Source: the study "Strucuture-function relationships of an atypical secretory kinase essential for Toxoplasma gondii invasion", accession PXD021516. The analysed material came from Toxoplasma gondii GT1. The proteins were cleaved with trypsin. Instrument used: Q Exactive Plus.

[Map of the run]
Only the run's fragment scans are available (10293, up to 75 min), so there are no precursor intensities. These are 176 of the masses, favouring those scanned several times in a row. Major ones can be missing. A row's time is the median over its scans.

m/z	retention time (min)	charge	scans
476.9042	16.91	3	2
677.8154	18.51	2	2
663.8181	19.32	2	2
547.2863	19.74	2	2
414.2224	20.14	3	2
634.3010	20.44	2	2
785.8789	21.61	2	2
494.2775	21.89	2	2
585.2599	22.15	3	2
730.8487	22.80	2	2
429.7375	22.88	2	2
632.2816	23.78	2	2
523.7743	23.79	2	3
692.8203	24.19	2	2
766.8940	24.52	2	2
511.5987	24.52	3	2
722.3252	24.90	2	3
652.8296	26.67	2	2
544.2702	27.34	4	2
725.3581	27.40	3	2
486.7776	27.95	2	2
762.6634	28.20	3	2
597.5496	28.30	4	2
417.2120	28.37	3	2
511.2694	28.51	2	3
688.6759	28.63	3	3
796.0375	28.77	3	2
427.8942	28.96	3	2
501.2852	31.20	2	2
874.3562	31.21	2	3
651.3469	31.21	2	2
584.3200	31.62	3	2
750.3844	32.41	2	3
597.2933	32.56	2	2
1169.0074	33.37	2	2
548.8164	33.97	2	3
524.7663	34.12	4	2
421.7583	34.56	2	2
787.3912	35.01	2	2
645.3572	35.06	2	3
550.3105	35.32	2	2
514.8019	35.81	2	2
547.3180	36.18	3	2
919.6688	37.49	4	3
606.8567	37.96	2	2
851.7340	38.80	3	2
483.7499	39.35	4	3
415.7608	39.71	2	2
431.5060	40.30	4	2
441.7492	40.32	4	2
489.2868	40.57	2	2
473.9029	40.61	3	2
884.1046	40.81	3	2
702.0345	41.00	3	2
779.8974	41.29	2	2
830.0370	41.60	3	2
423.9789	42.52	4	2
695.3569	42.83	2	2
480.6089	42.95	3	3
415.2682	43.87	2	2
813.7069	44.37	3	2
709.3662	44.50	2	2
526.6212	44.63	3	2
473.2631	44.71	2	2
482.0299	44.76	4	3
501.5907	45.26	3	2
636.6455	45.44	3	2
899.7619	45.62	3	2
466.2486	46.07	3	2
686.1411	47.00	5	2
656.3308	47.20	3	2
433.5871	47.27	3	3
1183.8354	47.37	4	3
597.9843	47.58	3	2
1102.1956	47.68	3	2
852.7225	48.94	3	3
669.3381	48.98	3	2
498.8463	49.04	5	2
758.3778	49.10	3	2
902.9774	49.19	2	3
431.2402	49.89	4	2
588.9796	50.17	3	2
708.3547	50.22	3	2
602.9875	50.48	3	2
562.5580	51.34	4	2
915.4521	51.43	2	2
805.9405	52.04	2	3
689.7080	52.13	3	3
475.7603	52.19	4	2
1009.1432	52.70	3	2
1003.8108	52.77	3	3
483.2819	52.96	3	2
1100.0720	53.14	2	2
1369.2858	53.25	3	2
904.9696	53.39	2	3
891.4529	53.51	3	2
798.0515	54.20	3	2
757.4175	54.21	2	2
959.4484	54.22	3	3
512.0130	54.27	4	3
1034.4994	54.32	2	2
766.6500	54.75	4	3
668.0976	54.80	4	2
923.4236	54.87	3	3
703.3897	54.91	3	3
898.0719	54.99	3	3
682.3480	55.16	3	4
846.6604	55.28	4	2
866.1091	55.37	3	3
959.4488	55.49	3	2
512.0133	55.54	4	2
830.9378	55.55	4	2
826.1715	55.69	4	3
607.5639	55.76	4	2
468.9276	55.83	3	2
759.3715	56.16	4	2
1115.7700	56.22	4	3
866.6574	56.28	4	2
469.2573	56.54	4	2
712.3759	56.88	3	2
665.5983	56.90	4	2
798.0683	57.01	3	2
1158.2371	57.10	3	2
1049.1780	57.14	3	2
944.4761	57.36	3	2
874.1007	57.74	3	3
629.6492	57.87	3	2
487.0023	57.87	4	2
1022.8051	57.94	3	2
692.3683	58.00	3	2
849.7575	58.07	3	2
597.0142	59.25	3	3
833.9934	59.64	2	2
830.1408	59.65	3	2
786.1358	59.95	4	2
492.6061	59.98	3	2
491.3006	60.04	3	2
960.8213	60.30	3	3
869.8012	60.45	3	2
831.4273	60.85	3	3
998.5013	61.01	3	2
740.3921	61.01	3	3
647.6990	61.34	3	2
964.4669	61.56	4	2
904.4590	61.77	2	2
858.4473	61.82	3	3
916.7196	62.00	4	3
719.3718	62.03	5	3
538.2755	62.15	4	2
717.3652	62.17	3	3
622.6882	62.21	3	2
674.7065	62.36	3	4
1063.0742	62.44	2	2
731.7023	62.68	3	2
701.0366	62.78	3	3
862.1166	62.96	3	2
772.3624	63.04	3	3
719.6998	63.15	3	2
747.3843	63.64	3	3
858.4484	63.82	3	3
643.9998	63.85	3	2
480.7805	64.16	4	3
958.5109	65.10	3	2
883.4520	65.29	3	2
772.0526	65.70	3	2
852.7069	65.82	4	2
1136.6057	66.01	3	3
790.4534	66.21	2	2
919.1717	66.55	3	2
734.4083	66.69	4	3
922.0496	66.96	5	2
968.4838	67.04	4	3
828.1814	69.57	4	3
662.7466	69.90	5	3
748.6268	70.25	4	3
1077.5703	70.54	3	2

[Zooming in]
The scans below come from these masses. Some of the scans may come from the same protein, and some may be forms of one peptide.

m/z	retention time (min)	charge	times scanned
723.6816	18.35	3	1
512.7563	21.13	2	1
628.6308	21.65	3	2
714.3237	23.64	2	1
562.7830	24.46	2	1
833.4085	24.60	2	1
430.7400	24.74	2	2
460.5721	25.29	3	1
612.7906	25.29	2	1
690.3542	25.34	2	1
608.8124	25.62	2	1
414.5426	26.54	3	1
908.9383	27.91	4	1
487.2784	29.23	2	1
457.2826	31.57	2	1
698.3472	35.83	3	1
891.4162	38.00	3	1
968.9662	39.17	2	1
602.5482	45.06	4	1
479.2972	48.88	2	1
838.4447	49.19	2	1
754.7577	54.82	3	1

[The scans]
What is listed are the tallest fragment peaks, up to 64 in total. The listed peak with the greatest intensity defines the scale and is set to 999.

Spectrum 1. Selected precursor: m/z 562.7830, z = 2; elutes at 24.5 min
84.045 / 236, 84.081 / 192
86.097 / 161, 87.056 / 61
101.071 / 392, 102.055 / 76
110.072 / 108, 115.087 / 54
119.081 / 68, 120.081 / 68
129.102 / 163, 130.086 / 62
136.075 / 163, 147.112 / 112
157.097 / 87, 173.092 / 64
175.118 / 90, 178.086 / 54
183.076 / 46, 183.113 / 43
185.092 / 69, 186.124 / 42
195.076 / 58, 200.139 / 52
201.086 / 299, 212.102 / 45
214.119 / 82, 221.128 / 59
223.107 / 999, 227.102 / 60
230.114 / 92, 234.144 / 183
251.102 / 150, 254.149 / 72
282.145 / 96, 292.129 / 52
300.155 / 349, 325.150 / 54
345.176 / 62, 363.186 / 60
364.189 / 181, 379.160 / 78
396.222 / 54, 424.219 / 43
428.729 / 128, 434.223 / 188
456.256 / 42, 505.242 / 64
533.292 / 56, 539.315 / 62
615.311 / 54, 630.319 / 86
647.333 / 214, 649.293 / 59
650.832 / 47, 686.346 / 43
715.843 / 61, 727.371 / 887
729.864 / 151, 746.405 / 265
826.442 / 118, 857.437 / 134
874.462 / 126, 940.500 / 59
Proposed peptide: SYQVNVAESK
Probability correct: 0.99
Runners-up: n/a
Fragment ions: 147.112 [y1 +K]; 234.144 [y2 +S]; 363.186 [y3 +E]; 434.223 [y4 +A]; 533.292 [y5 +V]; 647.333 [y6 +N]; 746.405 [y7 +V]; 874.462 [y8 +Q]; 251.102 [b2 +SY]; 379.160 [b3 +Q]; 129.102 [y1-H2O]; 130.086 [y1-NH3]; 345.176 [y3-H2O]; 857.437 [y8-NH3]; 428.729 [y8-H2O++]; 223.107 [a2]; 505.242 [int YQVN]; 84.045 [imm(E-H2O)]; 84.081 [imm(K-NH3)]; 87.056 [imm(N)]; 101.071 [imm(Q)]; 102.055 [imm(E)]; 136.075 [imm(Y)]
Probably co-isolated: EAVVPSSPSPR (2+, m/z 563.30): 175.118 [y1]; 201.086 [b2]; 300.155 [b3]; 456.256 [y4]; 630.319 [y6]; 727.371 [y7]; 826.442 [y8]

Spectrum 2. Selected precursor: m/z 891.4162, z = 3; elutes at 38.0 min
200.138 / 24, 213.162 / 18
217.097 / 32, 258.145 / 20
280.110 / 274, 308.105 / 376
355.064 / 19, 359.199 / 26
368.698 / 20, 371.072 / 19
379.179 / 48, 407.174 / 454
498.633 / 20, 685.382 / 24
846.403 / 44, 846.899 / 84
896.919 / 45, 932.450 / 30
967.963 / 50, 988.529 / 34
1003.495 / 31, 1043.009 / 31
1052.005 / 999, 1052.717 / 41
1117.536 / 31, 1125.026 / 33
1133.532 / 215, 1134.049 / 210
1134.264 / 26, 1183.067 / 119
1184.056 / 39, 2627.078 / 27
Proposed peptide: C[Carbamidomethyl]FVYPAAATPYGAC[Carbamidomethyl]ASAGAQEPTRR
Probability correct: 0.90
Runners-up: n/a
Fragment ions: 846.403 [y16++]; 896.919 [y17++ +T]; 932.450 [y18++ +A]; 967.963 [y19++ +A]; 1003.495 [y20++ +A]; 1052.005 [y21++ +P]; 1133.532 [y22++ +Y]; 1183.067 [y23++ +V]; 308.105 [b2 +C[Carbamidomethyl]F]; 407.174 [b3 +V]; 1043.009 [y21-H2O++]; 1125.026 [y22-NH3++]; 280.110 [a2]; 379.179 [a3]; 846.899 [y16++ iso1]

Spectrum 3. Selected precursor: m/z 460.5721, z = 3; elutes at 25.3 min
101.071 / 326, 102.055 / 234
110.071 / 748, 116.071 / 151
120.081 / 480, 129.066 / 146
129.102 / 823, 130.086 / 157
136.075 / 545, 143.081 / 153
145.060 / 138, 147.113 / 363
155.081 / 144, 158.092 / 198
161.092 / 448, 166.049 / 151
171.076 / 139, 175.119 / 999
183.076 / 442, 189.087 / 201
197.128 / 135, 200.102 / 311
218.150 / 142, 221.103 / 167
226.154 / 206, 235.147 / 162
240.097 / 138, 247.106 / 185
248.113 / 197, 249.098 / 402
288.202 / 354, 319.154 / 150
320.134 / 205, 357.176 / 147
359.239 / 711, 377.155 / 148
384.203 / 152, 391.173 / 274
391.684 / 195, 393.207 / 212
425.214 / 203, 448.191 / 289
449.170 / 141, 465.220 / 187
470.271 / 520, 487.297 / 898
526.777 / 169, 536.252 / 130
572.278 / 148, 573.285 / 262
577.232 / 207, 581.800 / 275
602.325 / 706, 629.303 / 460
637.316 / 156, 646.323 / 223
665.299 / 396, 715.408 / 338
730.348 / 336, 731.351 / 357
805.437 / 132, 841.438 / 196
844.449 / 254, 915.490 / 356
Proposed peptide: AQQHAELDQALR
Probability correct: 0.99
Runners-up: n/a
Fragment ions: 175.119 [y1 +R]; 288.202 [y2 +L]; 359.239 [y3 +A]; 487.297 [y4 +Q]; 602.325 [y5 +D]; 715.408 [y6 +L]; 844.449 [y7 +E]; 915.490 [y8 +A]; 526.777 [y9++ +H]; 200.102 [b2 +AQ]; 465.220 [b4 +QH]; 536.252 [b5 +A]; 665.299 [b6 +E]; 158.092 [y1-NH3]; 470.271 [y4-NH3]; 581.800 [y10-H2O++]; 646.323 [y11-NH3++]; 183.076 [b2-NH3]; 448.191 [b4-NH3]; 357.176 [int LDQ]; 101.071 [imm(Q)]; 102.055 [imm(E)]; 110.071 [imm(H)]

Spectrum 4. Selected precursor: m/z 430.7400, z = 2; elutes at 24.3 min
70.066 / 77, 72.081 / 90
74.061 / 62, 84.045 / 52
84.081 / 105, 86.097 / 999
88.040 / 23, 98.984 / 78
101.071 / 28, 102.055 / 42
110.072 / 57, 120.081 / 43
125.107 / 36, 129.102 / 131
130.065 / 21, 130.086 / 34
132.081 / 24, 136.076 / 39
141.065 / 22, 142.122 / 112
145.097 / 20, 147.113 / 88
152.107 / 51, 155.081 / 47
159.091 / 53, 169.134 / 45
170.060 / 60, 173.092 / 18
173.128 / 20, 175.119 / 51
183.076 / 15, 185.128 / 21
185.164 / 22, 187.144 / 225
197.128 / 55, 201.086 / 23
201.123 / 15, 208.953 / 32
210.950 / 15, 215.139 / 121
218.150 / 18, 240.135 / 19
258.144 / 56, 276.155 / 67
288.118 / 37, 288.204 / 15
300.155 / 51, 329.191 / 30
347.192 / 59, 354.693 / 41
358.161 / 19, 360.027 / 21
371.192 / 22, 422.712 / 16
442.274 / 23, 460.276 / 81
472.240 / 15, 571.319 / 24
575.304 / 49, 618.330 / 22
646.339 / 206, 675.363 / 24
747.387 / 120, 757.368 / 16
Proposed peptide: LTADLAEK
Probability correct: 0.99
Runners-up: n/a
Fragment ions: 147.113 [y1 +K]; 276.155 [y2 +E]; 347.192 [y3 +A]; 460.276 [y4 +L]; 575.304 [y5 +D]; 646.339 [y6 +A]; 747.387 [y7 +T]; 215.139 [b2 +LT]; 129.102 [y1-H2O]; 130.086 [y1-NH3]; 258.144 [y2-H2O]; 197.128 [b2-H2O]; 187.144 [a2]; 145.097 [int TA-CO]; 155.081 [int TA-H2O]; 173.092 [int TA]; 183.076 [int AE-H2O]; 185.128 [int LA]; 201.086 [int AE]; 288.118 [int TAD]; 300.155 [int ADL]; 371.192 [int ADLA]; 74.061 [imm(T)]; 84.045 [imm(E-H2O)]; 84.081 [imm(K-NH3)]; 86.097 [imm(L/I)]; 88.040 [imm(D)]; 102.055 [imm(E)]

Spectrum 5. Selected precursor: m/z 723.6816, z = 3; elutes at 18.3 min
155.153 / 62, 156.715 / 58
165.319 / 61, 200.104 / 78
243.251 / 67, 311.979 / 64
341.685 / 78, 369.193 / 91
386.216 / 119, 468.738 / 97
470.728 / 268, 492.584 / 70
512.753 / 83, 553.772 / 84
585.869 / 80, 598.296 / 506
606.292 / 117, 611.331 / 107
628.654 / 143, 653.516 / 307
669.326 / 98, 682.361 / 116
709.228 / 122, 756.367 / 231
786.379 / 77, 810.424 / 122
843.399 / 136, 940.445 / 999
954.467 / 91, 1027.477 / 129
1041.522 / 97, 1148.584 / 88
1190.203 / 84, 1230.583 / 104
Proposed peptide: SRPAAGAAQSGSTSPSSAPDNPR
Probability correct: 0.99
Runners-up: n/a
Fragment ions: 386.216 [y3 +NPR]; 598.296 [y5 +PD]; 669.326 [y6 +A]; 756.367 [y7 +S]; 843.399 [y8 +S]; 940.445 [y9 +P]; 470.728 [y9++]; 1027.477 [y10 +S]; 611.331 [b7]; 682.361 [b8 +A]; 341.685 [b8++]; 810.424 [b9 +Q]; 954.467 [b11 +SG]; 1041.522 [b12 +S]; 786.379 [b18++]; 369.193 [y3-NH3]; 468.738 [b11-H2O++]; 512.753 [b12-NH3++]; 606.292 [b14-H2O++]; 200.104 [int AQ]

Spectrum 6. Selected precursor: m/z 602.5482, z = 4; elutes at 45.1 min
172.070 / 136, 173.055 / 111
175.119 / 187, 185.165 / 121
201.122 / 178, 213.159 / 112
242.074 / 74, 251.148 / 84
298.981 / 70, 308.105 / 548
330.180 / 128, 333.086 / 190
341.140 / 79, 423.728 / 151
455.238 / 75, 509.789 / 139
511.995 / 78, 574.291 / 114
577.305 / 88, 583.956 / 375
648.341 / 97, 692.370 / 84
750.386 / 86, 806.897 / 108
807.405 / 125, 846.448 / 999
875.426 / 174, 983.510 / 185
Proposed peptide: DGC[Carbamidomethyl]VLLHEMQIQHPTASMIAR
Probability correct: 0.90
Runners-up: n/a
Fragment ions: 175.119 [y1 +R]; 577.305 [y5]; 648.341 [y6 +A]; 846.448 [y8 +PT]; 423.728 [y8++]; 983.510 [y9 +H]; 806.897 [y14++]; 875.426 [y15++ +H]; 583.956 [y15+++]; 692.370 [y18+++ +VLL]; 173.055 [b2 +DG]; 333.086 [b3 +C[Carbamidomethyl]]; 185.165 [int VL-CO]; 213.159 [int VL]; 251.148 [int LH]; 807.405 [y14++ iso1]

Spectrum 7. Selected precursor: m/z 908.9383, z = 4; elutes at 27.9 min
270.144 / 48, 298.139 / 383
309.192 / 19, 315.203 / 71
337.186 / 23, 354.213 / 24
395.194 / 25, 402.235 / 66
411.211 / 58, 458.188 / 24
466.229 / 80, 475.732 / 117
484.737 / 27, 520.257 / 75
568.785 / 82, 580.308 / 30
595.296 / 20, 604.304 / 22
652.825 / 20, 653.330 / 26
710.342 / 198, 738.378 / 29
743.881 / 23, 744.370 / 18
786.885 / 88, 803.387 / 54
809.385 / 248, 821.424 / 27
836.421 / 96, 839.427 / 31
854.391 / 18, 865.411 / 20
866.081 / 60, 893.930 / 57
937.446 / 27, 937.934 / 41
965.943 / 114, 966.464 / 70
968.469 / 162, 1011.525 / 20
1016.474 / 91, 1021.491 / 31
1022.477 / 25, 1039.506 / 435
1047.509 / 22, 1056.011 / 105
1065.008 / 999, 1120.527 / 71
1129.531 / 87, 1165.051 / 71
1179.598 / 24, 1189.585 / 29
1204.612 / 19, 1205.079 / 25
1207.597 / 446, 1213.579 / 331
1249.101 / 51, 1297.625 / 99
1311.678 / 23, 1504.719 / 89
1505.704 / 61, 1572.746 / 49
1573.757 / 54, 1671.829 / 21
Proposed peptide: KGPAPESATEAPAPAEPTGSDVSSSGAEARPQAESPAK
Probability correct: 0.99
Runners-up: n/a
Fragment ions: 315.203 [y3 +PAK]; 402.235 [y4 +S]; 1311.678 [y13]; 1572.746 [y16 +SSS]; 786.885 [y16++]; 1671.829 [y17 +V]; 836.421 [y17++]; 893.930 [y18++ +D]; 937.446 [y19++ +S]; 1016.474 [y21++ +TG]; 1065.008 [y22++ +P]; 710.342 [y22+++]; 1129.531 [y23++ +E]; 1165.051 [y24++ +A]; 1213.579 [y25++ +P]; 809.385 [y25+++]; 1249.101 [y26++ +A]; 1297.625 [y27++ +P]; 865.411 [y27+++]; 354.213 [b4]; 580.308 [b6 +PE]; 738.378 [b8 +SA]; 839.427 [b9 +T]; 968.469 [b10 +E]; 484.737 [b10++]; 1039.506 [b11 +A]; 520.257 [b11++]; 568.785 [b12++ +P]; 1207.597 [b13 +A]; 604.304 [b13++]; 652.825 [b14++ +P]; 1504.719 [b16 +AE]; 1056.011 [y22-H2O++]; 1120.527 [y23-H2O++]; 1205.079 [y25-NH3++]; 337.186 [b4-NH3]; 821.424 [b9-H2O]; 411.211 [b9-H2O++]; 475.732 [b10-H2O++]; 1021.491 [b11-H2O]; 1022.477 [b11-NH3]; 1189.585 [b13-H2O]; 595.296 [b13-H2O++]; 1179.598 [a13]; 298.139 [int APE]; 395.194 [int PAPE]; 458.188 [int PTGSD]; 466.229 [int PAPAE]; 653.330 [b14++ iso1]; 1573.757 [y16 iso1]

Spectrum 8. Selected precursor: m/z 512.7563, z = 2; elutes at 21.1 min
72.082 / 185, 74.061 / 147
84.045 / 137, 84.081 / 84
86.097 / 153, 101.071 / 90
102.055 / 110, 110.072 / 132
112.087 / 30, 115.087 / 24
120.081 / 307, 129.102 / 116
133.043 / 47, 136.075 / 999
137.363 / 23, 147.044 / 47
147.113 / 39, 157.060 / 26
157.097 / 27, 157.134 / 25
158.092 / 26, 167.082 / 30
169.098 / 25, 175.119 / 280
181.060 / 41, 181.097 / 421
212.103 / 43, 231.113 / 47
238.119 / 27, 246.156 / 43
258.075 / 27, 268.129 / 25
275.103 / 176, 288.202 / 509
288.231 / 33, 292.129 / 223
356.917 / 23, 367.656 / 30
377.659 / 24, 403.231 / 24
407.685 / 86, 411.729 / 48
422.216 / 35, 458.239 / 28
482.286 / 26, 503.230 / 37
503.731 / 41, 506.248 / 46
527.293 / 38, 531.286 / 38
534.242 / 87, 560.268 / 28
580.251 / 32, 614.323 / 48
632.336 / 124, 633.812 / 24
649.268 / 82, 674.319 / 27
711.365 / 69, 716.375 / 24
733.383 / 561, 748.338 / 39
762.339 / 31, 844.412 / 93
Proposed peptide: YQTTQDLR
Probability correct: 0.99
Runners-up: n/a
Fragment ions: 175.119 [y1 +R]; 288.202 [y2 +L]; 403.231 [y3 +D]; 531.286 [y4 +Q]; 632.336 [y5 +T]; 733.383 [y6 +T]; 292.129 [b2 +YQ]; 158.092 [y1-NH3]; 614.323 [y5-H2O]; 844.412 [y7-NH3]; 422.216 [y7-H2O++]; 275.103 [b2-NH3]; 74.061 [imm(T)]; 84.045 [imm(Q-NH3)]; 86.097 [imm(L/I)]; 101.071 [imm(Q)]; 112.087 [imm(R-NH3)]; 136.075 [imm(Y)]

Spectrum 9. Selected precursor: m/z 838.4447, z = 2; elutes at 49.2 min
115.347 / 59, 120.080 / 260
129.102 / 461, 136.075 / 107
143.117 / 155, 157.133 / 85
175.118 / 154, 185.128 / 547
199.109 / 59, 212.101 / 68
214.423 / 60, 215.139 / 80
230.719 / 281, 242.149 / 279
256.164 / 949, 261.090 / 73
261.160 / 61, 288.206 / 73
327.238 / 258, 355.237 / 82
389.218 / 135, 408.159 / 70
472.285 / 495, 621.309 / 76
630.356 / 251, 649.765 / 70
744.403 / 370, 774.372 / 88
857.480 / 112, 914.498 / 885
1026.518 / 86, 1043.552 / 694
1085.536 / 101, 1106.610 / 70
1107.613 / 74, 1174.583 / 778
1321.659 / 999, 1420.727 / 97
Proposed peptide: IAAVFMEGLNSAPLSR
Probability correct: 0.99
Runners-up: n/a
Fragment ions: 175.118 [y1 +R]; 472.285 [y4 +PLS]; 630.356 [y6 +SA]; 744.403 [y7 +N]; 857.480 [y8 +L]; 914.498 [y9 +G]; 1043.552 [y10 +E]; 1174.583 [y11 +M]; 1321.659 [y12 +F]; 1420.727 [y13 +V]; 185.128 [b2 +IA]; 256.164 [b3 +A]; 355.237 [b4 +V]; 1026.518 [y10-NH3]; 157.133 [a2]; 327.238 [a4]; 242.149 [int AAV]; 261.090 [int ME]; 389.218 [int AAVF]; 408.159 [int FME]; 120.080 [imm(F)]

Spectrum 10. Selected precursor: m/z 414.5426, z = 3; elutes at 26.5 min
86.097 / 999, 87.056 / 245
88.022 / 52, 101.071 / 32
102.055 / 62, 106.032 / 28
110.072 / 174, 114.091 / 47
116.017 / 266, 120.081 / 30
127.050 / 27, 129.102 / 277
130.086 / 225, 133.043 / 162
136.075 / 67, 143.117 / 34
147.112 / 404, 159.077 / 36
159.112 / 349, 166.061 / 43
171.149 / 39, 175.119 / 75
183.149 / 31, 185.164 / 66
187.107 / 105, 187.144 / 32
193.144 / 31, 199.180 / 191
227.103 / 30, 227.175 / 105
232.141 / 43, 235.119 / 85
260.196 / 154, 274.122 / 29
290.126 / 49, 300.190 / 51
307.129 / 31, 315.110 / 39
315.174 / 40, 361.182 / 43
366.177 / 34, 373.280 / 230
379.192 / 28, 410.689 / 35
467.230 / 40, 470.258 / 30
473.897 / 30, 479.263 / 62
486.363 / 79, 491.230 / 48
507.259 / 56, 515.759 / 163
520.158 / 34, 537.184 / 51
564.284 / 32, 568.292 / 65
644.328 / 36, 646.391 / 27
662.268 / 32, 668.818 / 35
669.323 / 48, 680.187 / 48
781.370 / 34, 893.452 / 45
Proposed peptide: NPHSC[Carbamidomethyl]C[Carbamidomethyl]ILIK
Probability correct: 0.99
Runners-up: n/a
Fragment ions: 147.112 [y1 +K]; 260.196 [y2 +I]; 373.280 [y3 +L]; 187.144 [y3++]; 486.363 [y4 +I]; 646.391 [y5 +C[Carbamidomethyl]]; 893.452 [y7 +SC[Carbamidomethyl]]; 515.759 [y8++ +H]; 564.284 [y9++ +P]; 129.102 [y1-H2O]; 130.086 [y1-NH3]; 87.056 [a1]; 199.180 [int IL-CO]; 227.175 [int IL]; 235.119 [int PH]; 274.122 [int C[Carbamidomethyl]I]; 86.097 [imm(L/I)]; 110.072 [imm(H)]; 133.043 [imm(C(cam))]

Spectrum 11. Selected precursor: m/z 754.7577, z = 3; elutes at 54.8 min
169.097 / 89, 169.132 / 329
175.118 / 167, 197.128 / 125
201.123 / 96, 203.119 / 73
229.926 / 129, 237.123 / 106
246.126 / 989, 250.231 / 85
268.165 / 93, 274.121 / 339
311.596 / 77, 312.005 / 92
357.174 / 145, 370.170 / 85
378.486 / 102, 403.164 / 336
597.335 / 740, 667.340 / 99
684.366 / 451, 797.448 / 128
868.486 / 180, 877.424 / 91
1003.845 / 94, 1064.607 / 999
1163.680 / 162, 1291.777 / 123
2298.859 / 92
Proposed peptide: C[Carbamidomethyl]LEVLDQLKVPVALSPLPDR
Probability correct: 0.99
Runners-up: n/a
Fragment ions: 175.118 [y1 +R]; 597.335 [y5]; 684.366 [y6 +S]; 797.448 [y7 +L]; 868.486 [y8 +A]; 1064.607 [y10 +PV]; 1163.680 [y11 +V]; 1291.777 [y12 +K]; 274.121 [b2 +C[Carbamidomethyl]L]; 403.164 [b3 +E]; 370.170 [y3-NH3]; 667.340 [y6-NH3]; 246.126 [a2]; 169.132 [int VP-CO]; 197.128 [int VP]; 201.123 [int LS]; 268.165 [int PVA]; 357.174 [int LDQ]

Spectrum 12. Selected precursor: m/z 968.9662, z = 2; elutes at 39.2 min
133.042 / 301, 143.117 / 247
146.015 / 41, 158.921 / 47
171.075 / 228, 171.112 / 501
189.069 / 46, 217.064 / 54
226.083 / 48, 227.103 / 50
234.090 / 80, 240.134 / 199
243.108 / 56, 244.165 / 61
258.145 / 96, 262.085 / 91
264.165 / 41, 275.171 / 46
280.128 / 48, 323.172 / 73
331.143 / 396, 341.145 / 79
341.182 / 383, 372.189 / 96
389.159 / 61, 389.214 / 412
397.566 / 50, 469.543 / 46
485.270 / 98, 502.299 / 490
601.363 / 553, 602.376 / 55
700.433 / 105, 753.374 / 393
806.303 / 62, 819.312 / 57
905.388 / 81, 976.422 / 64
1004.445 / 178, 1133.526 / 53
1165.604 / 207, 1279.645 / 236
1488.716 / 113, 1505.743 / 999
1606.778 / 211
Proposed peptide: AVC[Carbamidomethyl]TPENGC[Carbamidomethyl]TFVVLNQK
Probability correct: 0.99
Runners-up: n/a
Fragment ions: 275.171 [y2 +QK]; 389.214 [y3 +N]; 502.299 [y4 +L]; 601.363 [y5 +V]; 700.433 [y6 +V]; 1165.604 [y10]; 1279.645 [y11 +N]; 1505.743 [y13 +PE]; 753.374 [y13++]; 1606.778 [y14 +T]; 171.112 [b2 +AV]; 331.143 [b3 +C[Carbamidomethyl]]; 258.145 [y2-NH3]; 372.189 [y3-NH3]; 485.270 [y4-NH3]; 1488.716 [y13-NH3]; 143.117 [a2]; 227.103 [int PE]; 234.090 [int C[Carbamidomethyl]T-CO]; 243.108 [int NQ]; 262.085 [int C[Carbamidomethyl]T]; 341.145 [int PEN]; 133.042 [imm(C(cam))]

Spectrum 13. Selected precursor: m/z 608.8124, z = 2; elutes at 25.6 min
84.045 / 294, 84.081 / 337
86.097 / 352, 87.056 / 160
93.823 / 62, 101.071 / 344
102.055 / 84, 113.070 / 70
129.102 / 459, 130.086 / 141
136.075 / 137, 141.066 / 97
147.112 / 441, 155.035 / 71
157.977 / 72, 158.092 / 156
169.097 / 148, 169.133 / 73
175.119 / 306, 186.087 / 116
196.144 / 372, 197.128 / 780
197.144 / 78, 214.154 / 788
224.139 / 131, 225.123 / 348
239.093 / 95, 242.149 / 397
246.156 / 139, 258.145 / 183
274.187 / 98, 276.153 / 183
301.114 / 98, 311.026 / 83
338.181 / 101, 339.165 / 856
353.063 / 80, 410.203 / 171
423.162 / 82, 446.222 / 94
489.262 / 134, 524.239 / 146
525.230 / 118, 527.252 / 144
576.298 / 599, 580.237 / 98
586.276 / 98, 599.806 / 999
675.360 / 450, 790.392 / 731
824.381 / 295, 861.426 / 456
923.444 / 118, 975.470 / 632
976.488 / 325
Proposed peptide: QLNADVSNVEK
Probability correct: 0.99
Runners-up: n/a
Fragment ions: 147.112 [y1 +K]; 276.153 [y2 +E]; 489.262 [y4 +NV]; 576.298 [y5 +S]; 675.360 [y6 +V]; 338.181 [y6++]; 790.392 [y7 +D]; 861.426 [y8 +A]; 975.470 [y9 +N]; 242.149 [b2 +QL]; 129.102 [y1-H2O]; 130.086 [y1-NH3]; 258.145 [y2-H2O]; 224.139 [b2-H2O]; 225.123 [b2-NH3]; 339.165 [b3-NH3]; 410.203 [b4-NH3]; 524.239 [b5-H2O]; 525.230 [b5-NH3]; 824.381 [b8-H2O]; 923.444 [b9-H2O]; 101.071 [a1]; 214.154 [a2]; 599.806 [precursor-H2O++]; 158.092 [int NA-CO]; 186.087 [int NA]; 301.114 [int NAD]; 84.045 [imm(E-H2O)]; 84.081 [imm(K-NH3)]; 86.097 [imm(L/I)]; 87.056 [imm(N)]; 102.055 [imm(E)]

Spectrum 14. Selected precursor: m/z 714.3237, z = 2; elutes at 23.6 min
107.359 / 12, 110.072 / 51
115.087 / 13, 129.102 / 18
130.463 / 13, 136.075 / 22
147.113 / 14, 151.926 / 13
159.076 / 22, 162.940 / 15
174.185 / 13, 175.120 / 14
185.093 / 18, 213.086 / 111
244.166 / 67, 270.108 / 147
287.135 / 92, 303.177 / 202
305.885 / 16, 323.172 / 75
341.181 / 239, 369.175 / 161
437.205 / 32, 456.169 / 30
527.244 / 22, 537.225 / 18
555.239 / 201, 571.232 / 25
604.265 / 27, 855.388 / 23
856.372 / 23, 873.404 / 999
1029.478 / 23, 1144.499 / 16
Proposed peptide: ADPDGVPTAGEDQR
Probability correct: 0.90
Runners-up: n/a
Fragment ions: 175.120 [y1 +R]; 303.177 [y2 +Q]; 604.265 [y5 +GED]; 873.404 [y8 +PTA]; 437.205 [y8++]; 456.169 [b5]; 555.239 [b6 +V]; 855.388 [y8-H2O]; 856.372 [y8-NH3]; 537.225 [b6-H2O]; 159.076 [a2]; 527.244 [a6]; 185.093 [int DP-CO]; 213.086 [int DP]; 270.108 [int PDG]; 369.175 [int PDGV]; 571.232 [int PTAGED]

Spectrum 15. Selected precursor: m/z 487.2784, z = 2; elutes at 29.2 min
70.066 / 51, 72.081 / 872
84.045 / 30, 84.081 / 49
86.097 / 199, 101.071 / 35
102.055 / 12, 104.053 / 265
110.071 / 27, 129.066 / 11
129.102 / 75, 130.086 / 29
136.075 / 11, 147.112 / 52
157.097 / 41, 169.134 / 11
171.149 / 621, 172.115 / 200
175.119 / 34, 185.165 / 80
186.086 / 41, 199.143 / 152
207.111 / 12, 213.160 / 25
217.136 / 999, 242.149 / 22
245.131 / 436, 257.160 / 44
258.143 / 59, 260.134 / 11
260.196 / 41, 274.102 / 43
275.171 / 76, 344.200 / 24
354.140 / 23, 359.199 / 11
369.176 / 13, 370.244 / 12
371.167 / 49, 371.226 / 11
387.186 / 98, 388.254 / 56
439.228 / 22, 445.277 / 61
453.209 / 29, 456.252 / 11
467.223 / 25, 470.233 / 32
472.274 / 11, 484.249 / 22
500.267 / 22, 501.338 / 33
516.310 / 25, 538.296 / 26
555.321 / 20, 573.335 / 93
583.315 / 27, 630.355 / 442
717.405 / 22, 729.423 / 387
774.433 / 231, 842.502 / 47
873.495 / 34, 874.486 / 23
Proposed peptide: MLVGGAGQIK
Probability correct: 0.99
Runners-up: n/a
Fragment ions: 147.112 [y1 +K]; 260.196 [y2 +I]; 388.254 [y3 +Q]; 445.277 [y4 +G]; 516.310 [y5 +A]; 573.335 [y6 +G]; 630.355 [y7 +G]; 729.423 [y8 +V]; 842.502 [y9 +L]; 245.131 [b2 +ML]; 344.200 [b3 +V]; 129.102 [y1-H2O]; 130.086 [y1-NH3]; 370.244 [y3-H2O]; 371.226 [y3-NH3]; 217.136 [a2]; 129.066 [int GA]; 157.097 [int VG]; 185.165 [int LV-CO]; 186.086 [int GQ]; 213.160 [int LV]; 242.149 [int QI]; 72.081 [imm(V)]; 84.045 [imm(Q-NH3)]; 84.081 [imm(K-NH3)]; 86.097 [imm(L/I)]; 101.071 [imm(Q)]; 104.053 [imm(M)]

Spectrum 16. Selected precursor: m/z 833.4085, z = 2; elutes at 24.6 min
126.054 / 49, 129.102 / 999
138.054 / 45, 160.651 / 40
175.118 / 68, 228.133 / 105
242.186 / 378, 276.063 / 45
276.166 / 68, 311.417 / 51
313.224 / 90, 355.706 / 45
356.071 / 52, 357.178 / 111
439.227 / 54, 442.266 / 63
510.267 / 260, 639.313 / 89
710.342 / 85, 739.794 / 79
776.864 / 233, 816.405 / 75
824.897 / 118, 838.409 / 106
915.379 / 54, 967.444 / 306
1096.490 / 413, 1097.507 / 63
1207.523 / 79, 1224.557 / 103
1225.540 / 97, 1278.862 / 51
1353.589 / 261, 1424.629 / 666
Proposed peptide: LKAEQEEQAEAYTR
Probability correct: 0.99
Runners-up: n/a
Fragment ions: 175.118 [y1 +R]; 276.166 [y2 +T]; 439.227 [y3 +Y]; 510.267 [y4 +A]; 639.313 [y5 +E]; 710.342 [y6 +A]; 838.409 [y7 +Q]; 967.444 [y8 +E]; 1096.490 [y9 +E]; 1224.557 [y10 +Q]; 1353.589 [y11 +E]; 1424.629 [y12 +A]; 776.864 [y13++ +K]; 242.186 [b2 +LK]; 313.224 [b3 +A]; 442.266 [b4 +E]; 1207.523 [y10-NH3]; 824.897 [precursor-NH3++]

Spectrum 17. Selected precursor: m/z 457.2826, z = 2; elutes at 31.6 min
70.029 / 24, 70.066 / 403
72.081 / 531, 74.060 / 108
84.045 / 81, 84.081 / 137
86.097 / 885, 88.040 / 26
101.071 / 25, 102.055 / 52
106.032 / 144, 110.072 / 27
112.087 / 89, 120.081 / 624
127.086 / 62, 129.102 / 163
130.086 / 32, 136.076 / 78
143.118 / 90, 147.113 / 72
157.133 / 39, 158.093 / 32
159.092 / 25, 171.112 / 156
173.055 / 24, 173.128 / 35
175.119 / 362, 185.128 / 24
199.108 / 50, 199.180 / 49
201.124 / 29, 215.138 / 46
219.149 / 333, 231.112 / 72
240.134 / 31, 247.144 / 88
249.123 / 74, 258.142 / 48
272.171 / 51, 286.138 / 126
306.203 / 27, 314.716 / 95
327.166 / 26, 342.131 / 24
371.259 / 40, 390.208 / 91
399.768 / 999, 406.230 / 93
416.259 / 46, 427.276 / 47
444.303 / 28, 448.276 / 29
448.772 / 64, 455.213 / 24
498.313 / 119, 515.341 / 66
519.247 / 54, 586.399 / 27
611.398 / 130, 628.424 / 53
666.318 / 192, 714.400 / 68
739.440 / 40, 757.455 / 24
Proposed peptide: DGILALRR
Probability correct: 0.99
Runners-up: n/a
Fragment ions: 175.119 [y1 +R]; 444.303 [y3 +LR]; 515.341 [y4 +A]; 628.424 [y5 +L]; 314.716 [y5++]; 371.259 [y6++ +I]; 399.768 [y7++ +G]; 173.055 [b2 +DG]; 286.138 [b3 +I]; 739.440 [b7]; 158.093 [y1-NH3]; 427.276 [y3-NH3]; 498.313 [y4-NH3]; 611.398 [y5-NH3]; 306.203 [y5-NH3++]; 88.040 [a1]; 258.142 [a3]; 448.276 [precursor-H2O++]; 448.772 [precursor-NH3++]; 143.118 [int GI-CO]; 157.133 [int LA-CO]; 171.112 [int GI]; 185.128 [int LA]; 86.097 [imm(L/I)]; 112.087 [imm(R-NH3)]

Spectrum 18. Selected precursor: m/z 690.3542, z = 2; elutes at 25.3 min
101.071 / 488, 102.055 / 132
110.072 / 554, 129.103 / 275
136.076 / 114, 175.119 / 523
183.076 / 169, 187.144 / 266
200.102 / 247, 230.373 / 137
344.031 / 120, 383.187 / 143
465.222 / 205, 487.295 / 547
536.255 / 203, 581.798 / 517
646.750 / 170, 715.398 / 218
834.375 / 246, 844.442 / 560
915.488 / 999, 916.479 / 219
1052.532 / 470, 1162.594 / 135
Same neutral mass as scan 3, at another charge and at about the same time. Shared peaks include that scan's b2, b4, b5, y1, y4, y6, y7 and y8.
Proposed peptide: AQQHAELDQALR
Probability correct: 0.99
Runners-up: n/a
Fragment ions: 175.119 [y1 +R]; 487.295 [y4 +QAL]; 715.398 [y6 +LD]; 844.442 [y7 +E]; 915.488 [y8 +A]; 1052.532 [y9 +H]; 200.102 [b2 +AQ]; 465.222 [b4 +QH]; 536.255 [b5 +A]; 1162.594 [y10-H2O]; 581.798 [y10-H2O++]; 183.076 [b2-NH3]; 101.071 [imm(Q)]; 102.055 [imm(E)]; 110.072 [imm(H)]

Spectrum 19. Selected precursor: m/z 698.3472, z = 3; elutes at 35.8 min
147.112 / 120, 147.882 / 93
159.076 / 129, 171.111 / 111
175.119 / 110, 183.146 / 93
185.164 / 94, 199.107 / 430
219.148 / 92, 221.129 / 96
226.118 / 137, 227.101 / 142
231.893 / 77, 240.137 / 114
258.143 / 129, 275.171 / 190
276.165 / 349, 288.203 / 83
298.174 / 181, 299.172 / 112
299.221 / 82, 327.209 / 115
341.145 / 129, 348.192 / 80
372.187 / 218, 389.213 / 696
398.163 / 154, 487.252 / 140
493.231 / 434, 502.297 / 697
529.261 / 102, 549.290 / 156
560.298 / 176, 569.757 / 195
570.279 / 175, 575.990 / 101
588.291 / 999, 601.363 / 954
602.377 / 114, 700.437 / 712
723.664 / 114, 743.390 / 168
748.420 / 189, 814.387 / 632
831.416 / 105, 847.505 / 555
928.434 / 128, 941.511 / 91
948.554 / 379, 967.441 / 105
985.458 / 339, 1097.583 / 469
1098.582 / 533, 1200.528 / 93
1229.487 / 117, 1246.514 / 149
Relative to scan 12, this peptide measures about 156.10 Da heavier. Recurring here: that scan's y2, y3, y4, y5 and y6. Moved by the same mass: scan 12's b2 to 327.209 (b3 here), b3 to 487.252 (b4 here).
Proposed peptide: RAVC[Carbamidomethyl]TPENGC[Carbamidomethyl]TFVVLNQK
Probability correct: 0.99
Runners-up: n/a
Fragment ions: 147.112 [y1 +K]; 275.171 [y2 +Q]; 389.213 [y3 +N]; 502.297 [y4 +L]; 601.363 [y5 +V]; 700.437 [y6 +V]; 847.505 [y7 +F]; 948.554 [y8 +T]; 327.209 [b3 +RAV]; 487.252 [b4 +C[Carbamidomethyl]]; 588.291 [b5 +T]; 814.387 [b7 +PE]; 928.434 [b8 +N]; 985.458 [b9 +G]; 493.231 [b9++]; 1246.514 [b11 +C[Carbamidomethyl]T]; 258.143 [y2-NH3]; 372.187 [y3-NH3]; 570.279 [b5-H2O]; 967.441 [b9-H2O]; 1229.487 [b11-NH3]; 299.221 [a3]; 560.298 [a5]; 171.111 [int AV]; 199.107 [int TP]; 227.101 [int PE]; 341.145 [int PEN]; 348.192 [int TFV]; 398.163 [int PENG]

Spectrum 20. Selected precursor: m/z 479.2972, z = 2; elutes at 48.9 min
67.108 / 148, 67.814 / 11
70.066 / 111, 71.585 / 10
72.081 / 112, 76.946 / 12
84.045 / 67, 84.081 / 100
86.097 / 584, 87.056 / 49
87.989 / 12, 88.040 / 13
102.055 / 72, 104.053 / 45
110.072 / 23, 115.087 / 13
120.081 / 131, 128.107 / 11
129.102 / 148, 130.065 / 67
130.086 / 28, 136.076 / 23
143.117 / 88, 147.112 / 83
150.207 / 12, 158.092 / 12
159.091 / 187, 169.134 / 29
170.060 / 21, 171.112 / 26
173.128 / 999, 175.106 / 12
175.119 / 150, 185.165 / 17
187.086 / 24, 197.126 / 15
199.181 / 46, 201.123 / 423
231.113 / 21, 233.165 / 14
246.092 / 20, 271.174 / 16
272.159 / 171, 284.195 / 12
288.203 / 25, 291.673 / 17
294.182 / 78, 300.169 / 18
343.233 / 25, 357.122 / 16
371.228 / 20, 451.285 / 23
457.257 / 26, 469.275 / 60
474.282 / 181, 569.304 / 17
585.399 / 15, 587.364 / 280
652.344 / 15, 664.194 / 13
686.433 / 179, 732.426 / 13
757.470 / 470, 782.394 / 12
Proposed peptide: SLAVIWLR
Probability correct: 0.99
Runners-up: n/a
Fragment ions: 175.119 [y1 +R]; 288.203 [y2 +L]; 474.282 [y3 +W]; 587.364 [y4 +I]; 686.433 [y5 +V]; 757.470 [y6 +A]; 201.123 [b2 +SL]; 272.159 [b3 +A]; 371.228 [b4 +V]; 158.092 [y1-NH3]; 271.174 [y2-NH3]; 457.257 [y3-NH3]; 173.128 [a2]; 343.233 [a4]; 143.117 [int AV-CO]; 171.112 [int AV]; 284.195 [int LAV]; 300.169 [int IW]; 72.081 [imm(V)]; 86.097 [imm(L/I)]; 159.091 [imm(W)]

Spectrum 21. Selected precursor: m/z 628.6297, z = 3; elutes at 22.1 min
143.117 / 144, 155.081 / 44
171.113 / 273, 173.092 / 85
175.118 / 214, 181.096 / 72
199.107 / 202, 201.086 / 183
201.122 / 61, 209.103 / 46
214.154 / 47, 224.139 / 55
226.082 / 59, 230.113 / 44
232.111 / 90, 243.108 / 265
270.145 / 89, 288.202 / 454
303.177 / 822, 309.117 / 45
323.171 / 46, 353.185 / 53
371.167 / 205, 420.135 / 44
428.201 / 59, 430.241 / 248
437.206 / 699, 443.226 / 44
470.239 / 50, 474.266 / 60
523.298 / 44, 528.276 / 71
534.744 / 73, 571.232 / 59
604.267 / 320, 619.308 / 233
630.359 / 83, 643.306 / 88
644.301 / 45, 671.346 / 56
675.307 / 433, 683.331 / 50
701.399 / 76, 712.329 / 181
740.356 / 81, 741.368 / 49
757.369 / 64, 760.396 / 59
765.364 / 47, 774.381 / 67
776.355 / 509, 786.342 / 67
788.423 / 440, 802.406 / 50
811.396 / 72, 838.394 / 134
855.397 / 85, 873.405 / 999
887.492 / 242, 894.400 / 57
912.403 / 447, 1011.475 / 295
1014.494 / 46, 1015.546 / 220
Against scan 14, the neutral mass is about 456.23 Da heavier. Shared peaks include scan 14's y1, y2, y5, y8 and y8++. Moved by the same mass: scan 14's b5 to 912.403 (b10 here), b6 to 1011.475 (b11 here).
Proposed peptide: AEAGKADPDGVPTAGEDQR
Probability correct: 0.99
Runners-up: n/a
Fragment ions: 175.118 [y1 +R]; 303.177 [y2 +Q]; 604.267 [y5 +GED]; 675.307 [y6 +A]; 776.355 [y7 +T]; 873.405 [y8 +P]; 437.206 [y8++]; 201.086 [b2 +AE]; 528.276 [b6]; 643.306 [b7 +D]; 740.356 [b8 +P]; 855.397 [b9 +D]; 428.201 [b9++]; 912.403 [b10 +G]; 1011.475 [b11 +V]; 894.400 [b10-H2O]; 173.092 [a2]; 171.113 [int PT-CO]; 181.096 [int PT-H2O]; 199.107 [int PT]; 230.113 [int TAG]; 270.145 [int PTA]; 571.232 [int PTAGED]

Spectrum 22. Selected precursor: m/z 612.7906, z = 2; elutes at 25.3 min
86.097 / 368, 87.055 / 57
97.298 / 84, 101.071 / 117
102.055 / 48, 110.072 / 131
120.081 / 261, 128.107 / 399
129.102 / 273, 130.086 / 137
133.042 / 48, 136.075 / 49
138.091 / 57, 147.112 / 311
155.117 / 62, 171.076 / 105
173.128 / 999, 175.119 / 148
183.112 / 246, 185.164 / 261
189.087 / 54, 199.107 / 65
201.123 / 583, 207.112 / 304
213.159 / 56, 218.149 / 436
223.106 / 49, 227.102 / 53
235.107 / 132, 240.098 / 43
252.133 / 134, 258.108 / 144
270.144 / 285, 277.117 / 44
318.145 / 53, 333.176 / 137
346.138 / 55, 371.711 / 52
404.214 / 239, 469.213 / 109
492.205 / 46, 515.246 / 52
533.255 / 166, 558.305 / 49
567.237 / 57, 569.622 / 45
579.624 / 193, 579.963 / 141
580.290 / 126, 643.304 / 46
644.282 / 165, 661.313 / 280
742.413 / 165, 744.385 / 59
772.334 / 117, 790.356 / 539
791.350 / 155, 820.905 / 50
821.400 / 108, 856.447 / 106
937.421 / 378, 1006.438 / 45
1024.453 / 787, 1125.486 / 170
Proposed peptide: VTSFEQEADAK
Probability correct: 0.99
Runners-up: n/a
Fragment ions: 147.112 [y1 +K]; 218.149 [y2 +A]; 333.176 [y3 +D]; 404.214 [y4 +A]; 533.255 [y5 +E]; 661.313 [y6 +Q]; 790.356 [y7 +E]; 937.421 [y8 +F]; 469.213 [y8++]; 1024.453 [y9 +S]; 201.123 [b2 +VT]; 129.102 [y1-H2O]; 130.086 [y1-NH3]; 515.246 [y5-H2O]; 643.304 [y6-H2O]; 644.282 [y6-NH3]; 1006.438 [y9-H2O]; 183.112 [b2-H2O]; 270.144 [b3-H2O]; 173.128 [a2]; 171.076 [int TS-H2O]; 189.087 [int TS]; 207.112 [int SF-CO]; 235.107 [int SF]; 240.098 [int EQ-H2O]; 258.108 [int EQ]; 277.117 [int FE]; 492.205 [int SFEQ]; 101.071 [imm(Q)]; 102.055 [imm(E)]; 120.081 [imm(F)]

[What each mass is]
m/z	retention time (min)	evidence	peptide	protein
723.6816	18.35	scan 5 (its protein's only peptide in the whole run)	SRPAAGAAQSGSTSPSSAPDNPR	Elongation factor Tu GTP binding domain-containing protein (S7V5A5) (rests on one peptide)
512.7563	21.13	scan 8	YQTTQDLR	Uncharacterized protein (A0A125YZN8)
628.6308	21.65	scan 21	AEAGKADPDGVPTAGEDQR	Diacylglycerol kinase (S7UUK3)
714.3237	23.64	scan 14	ADPDGVPTAGEDQR	Diacylglycerol kinase (S7UUK3)
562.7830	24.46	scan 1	SYQVNVAESK	Uncharacterized protein (A0A125YZN8)
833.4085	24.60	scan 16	LKAEQEEQAEAYTR	Uncharacterized protein (A0A125YKB3)
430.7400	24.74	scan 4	LTADLAEK	Putative TCP-1 chaperonin (A0A125YLR7)
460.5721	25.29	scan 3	AQQHAELDQALR	Uncharacterized protein (A0A125YZN8)
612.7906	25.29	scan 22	VTSFEQEADAK	Uncharacterized protein (A0A125YZN8)
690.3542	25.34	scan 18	AQQHAELDQALR	Uncharacterized protein (A0A125YZN8)
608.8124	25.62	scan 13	QLNADVSNVEK	Uncharacterized protein (A0A125YZN8)
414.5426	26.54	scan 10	NPHSC[Carbamidomethyl]C[Carbamidomethyl]ILIK	Putative TCP-1 chaperonin (A0A125YLR7)
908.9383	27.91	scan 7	KGPAPESATEAPAPAEPTGSDVSSSGAEARPQAESPAK	Uncharacterized protein (A0A125YZN8)
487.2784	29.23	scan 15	MLVGGAGQIK	Putative TCP-1 chaperonin (A0A125YLR7)
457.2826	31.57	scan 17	DGILALRR	Putative TCP-1 chaperonin (A0A125YLR7)
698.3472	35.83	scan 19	RAVC[Carbamidomethyl]TPENGC[Carbamidomethyl]TFVVLNQK	Putative TCP-1 chaperonin (A0A125YLR7)
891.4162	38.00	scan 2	C[Carbamidomethyl]FVYPAAATPYGAC[Carbamidomethyl]ASAGAQEPTRR	Uncharacterized protein (A0A125YKB3)
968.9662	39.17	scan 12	AVC[Carbamidomethyl]TPENGC[Carbamidomethyl]TFVVLNQK	Putative TCP-1 chaperonin (A0A125YLR7)
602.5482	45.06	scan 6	DGC[Carbamidomethyl]VLLHEMQIQHPTASMIAR	Putative TCP-1 chaperonin (A0A125YLR7)
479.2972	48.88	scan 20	SLAVIWLR	Uncharacterized protein (A0A125YKB3)
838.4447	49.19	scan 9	IAAVFMEGLNSAPLSR	Uncharacterized protein (A0A125YZN8)
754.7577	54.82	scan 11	C[Carbamidomethyl]LEVLDQLKVPVALSPLPDR	Putative TCP-1 chaperonin (A0A125YLR7)

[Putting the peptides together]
- Scans 1, 3, 7, 8, 9, 13, 18 and 22: 7 peptides of Uncharacterized protein (TGGT1_289540, A0A125YZN8). These scans cover residues 199-236, 313-324, 466-475, 478-488, 587-613 and 649-656 of its 937 residues.
- Scans 2, 16 and 20: 3 peptides of Uncharacterized protein (TGGT1_313380, A0A125YKB3). These scans cover residues 107-114, 131-144 and 237-261 of its 274 residues.
- Scans 4, 6, 10, 11, 12, 15, 17 and 19: 8 peptides of Putative TCP-1 chaperonin (TGGT1_318410, A0A125YLR7). These scans cover residues 44-53, 57-77, 128-147, 162-169, 282-299, 312-319 and 372-381 of its 537 residues.
- Scans 14 and 21: 2 peptides of Diacylglycerol kinase (TGGT1_202460, S7UUK3). These scans cover residues 293-311 of its 679 residues.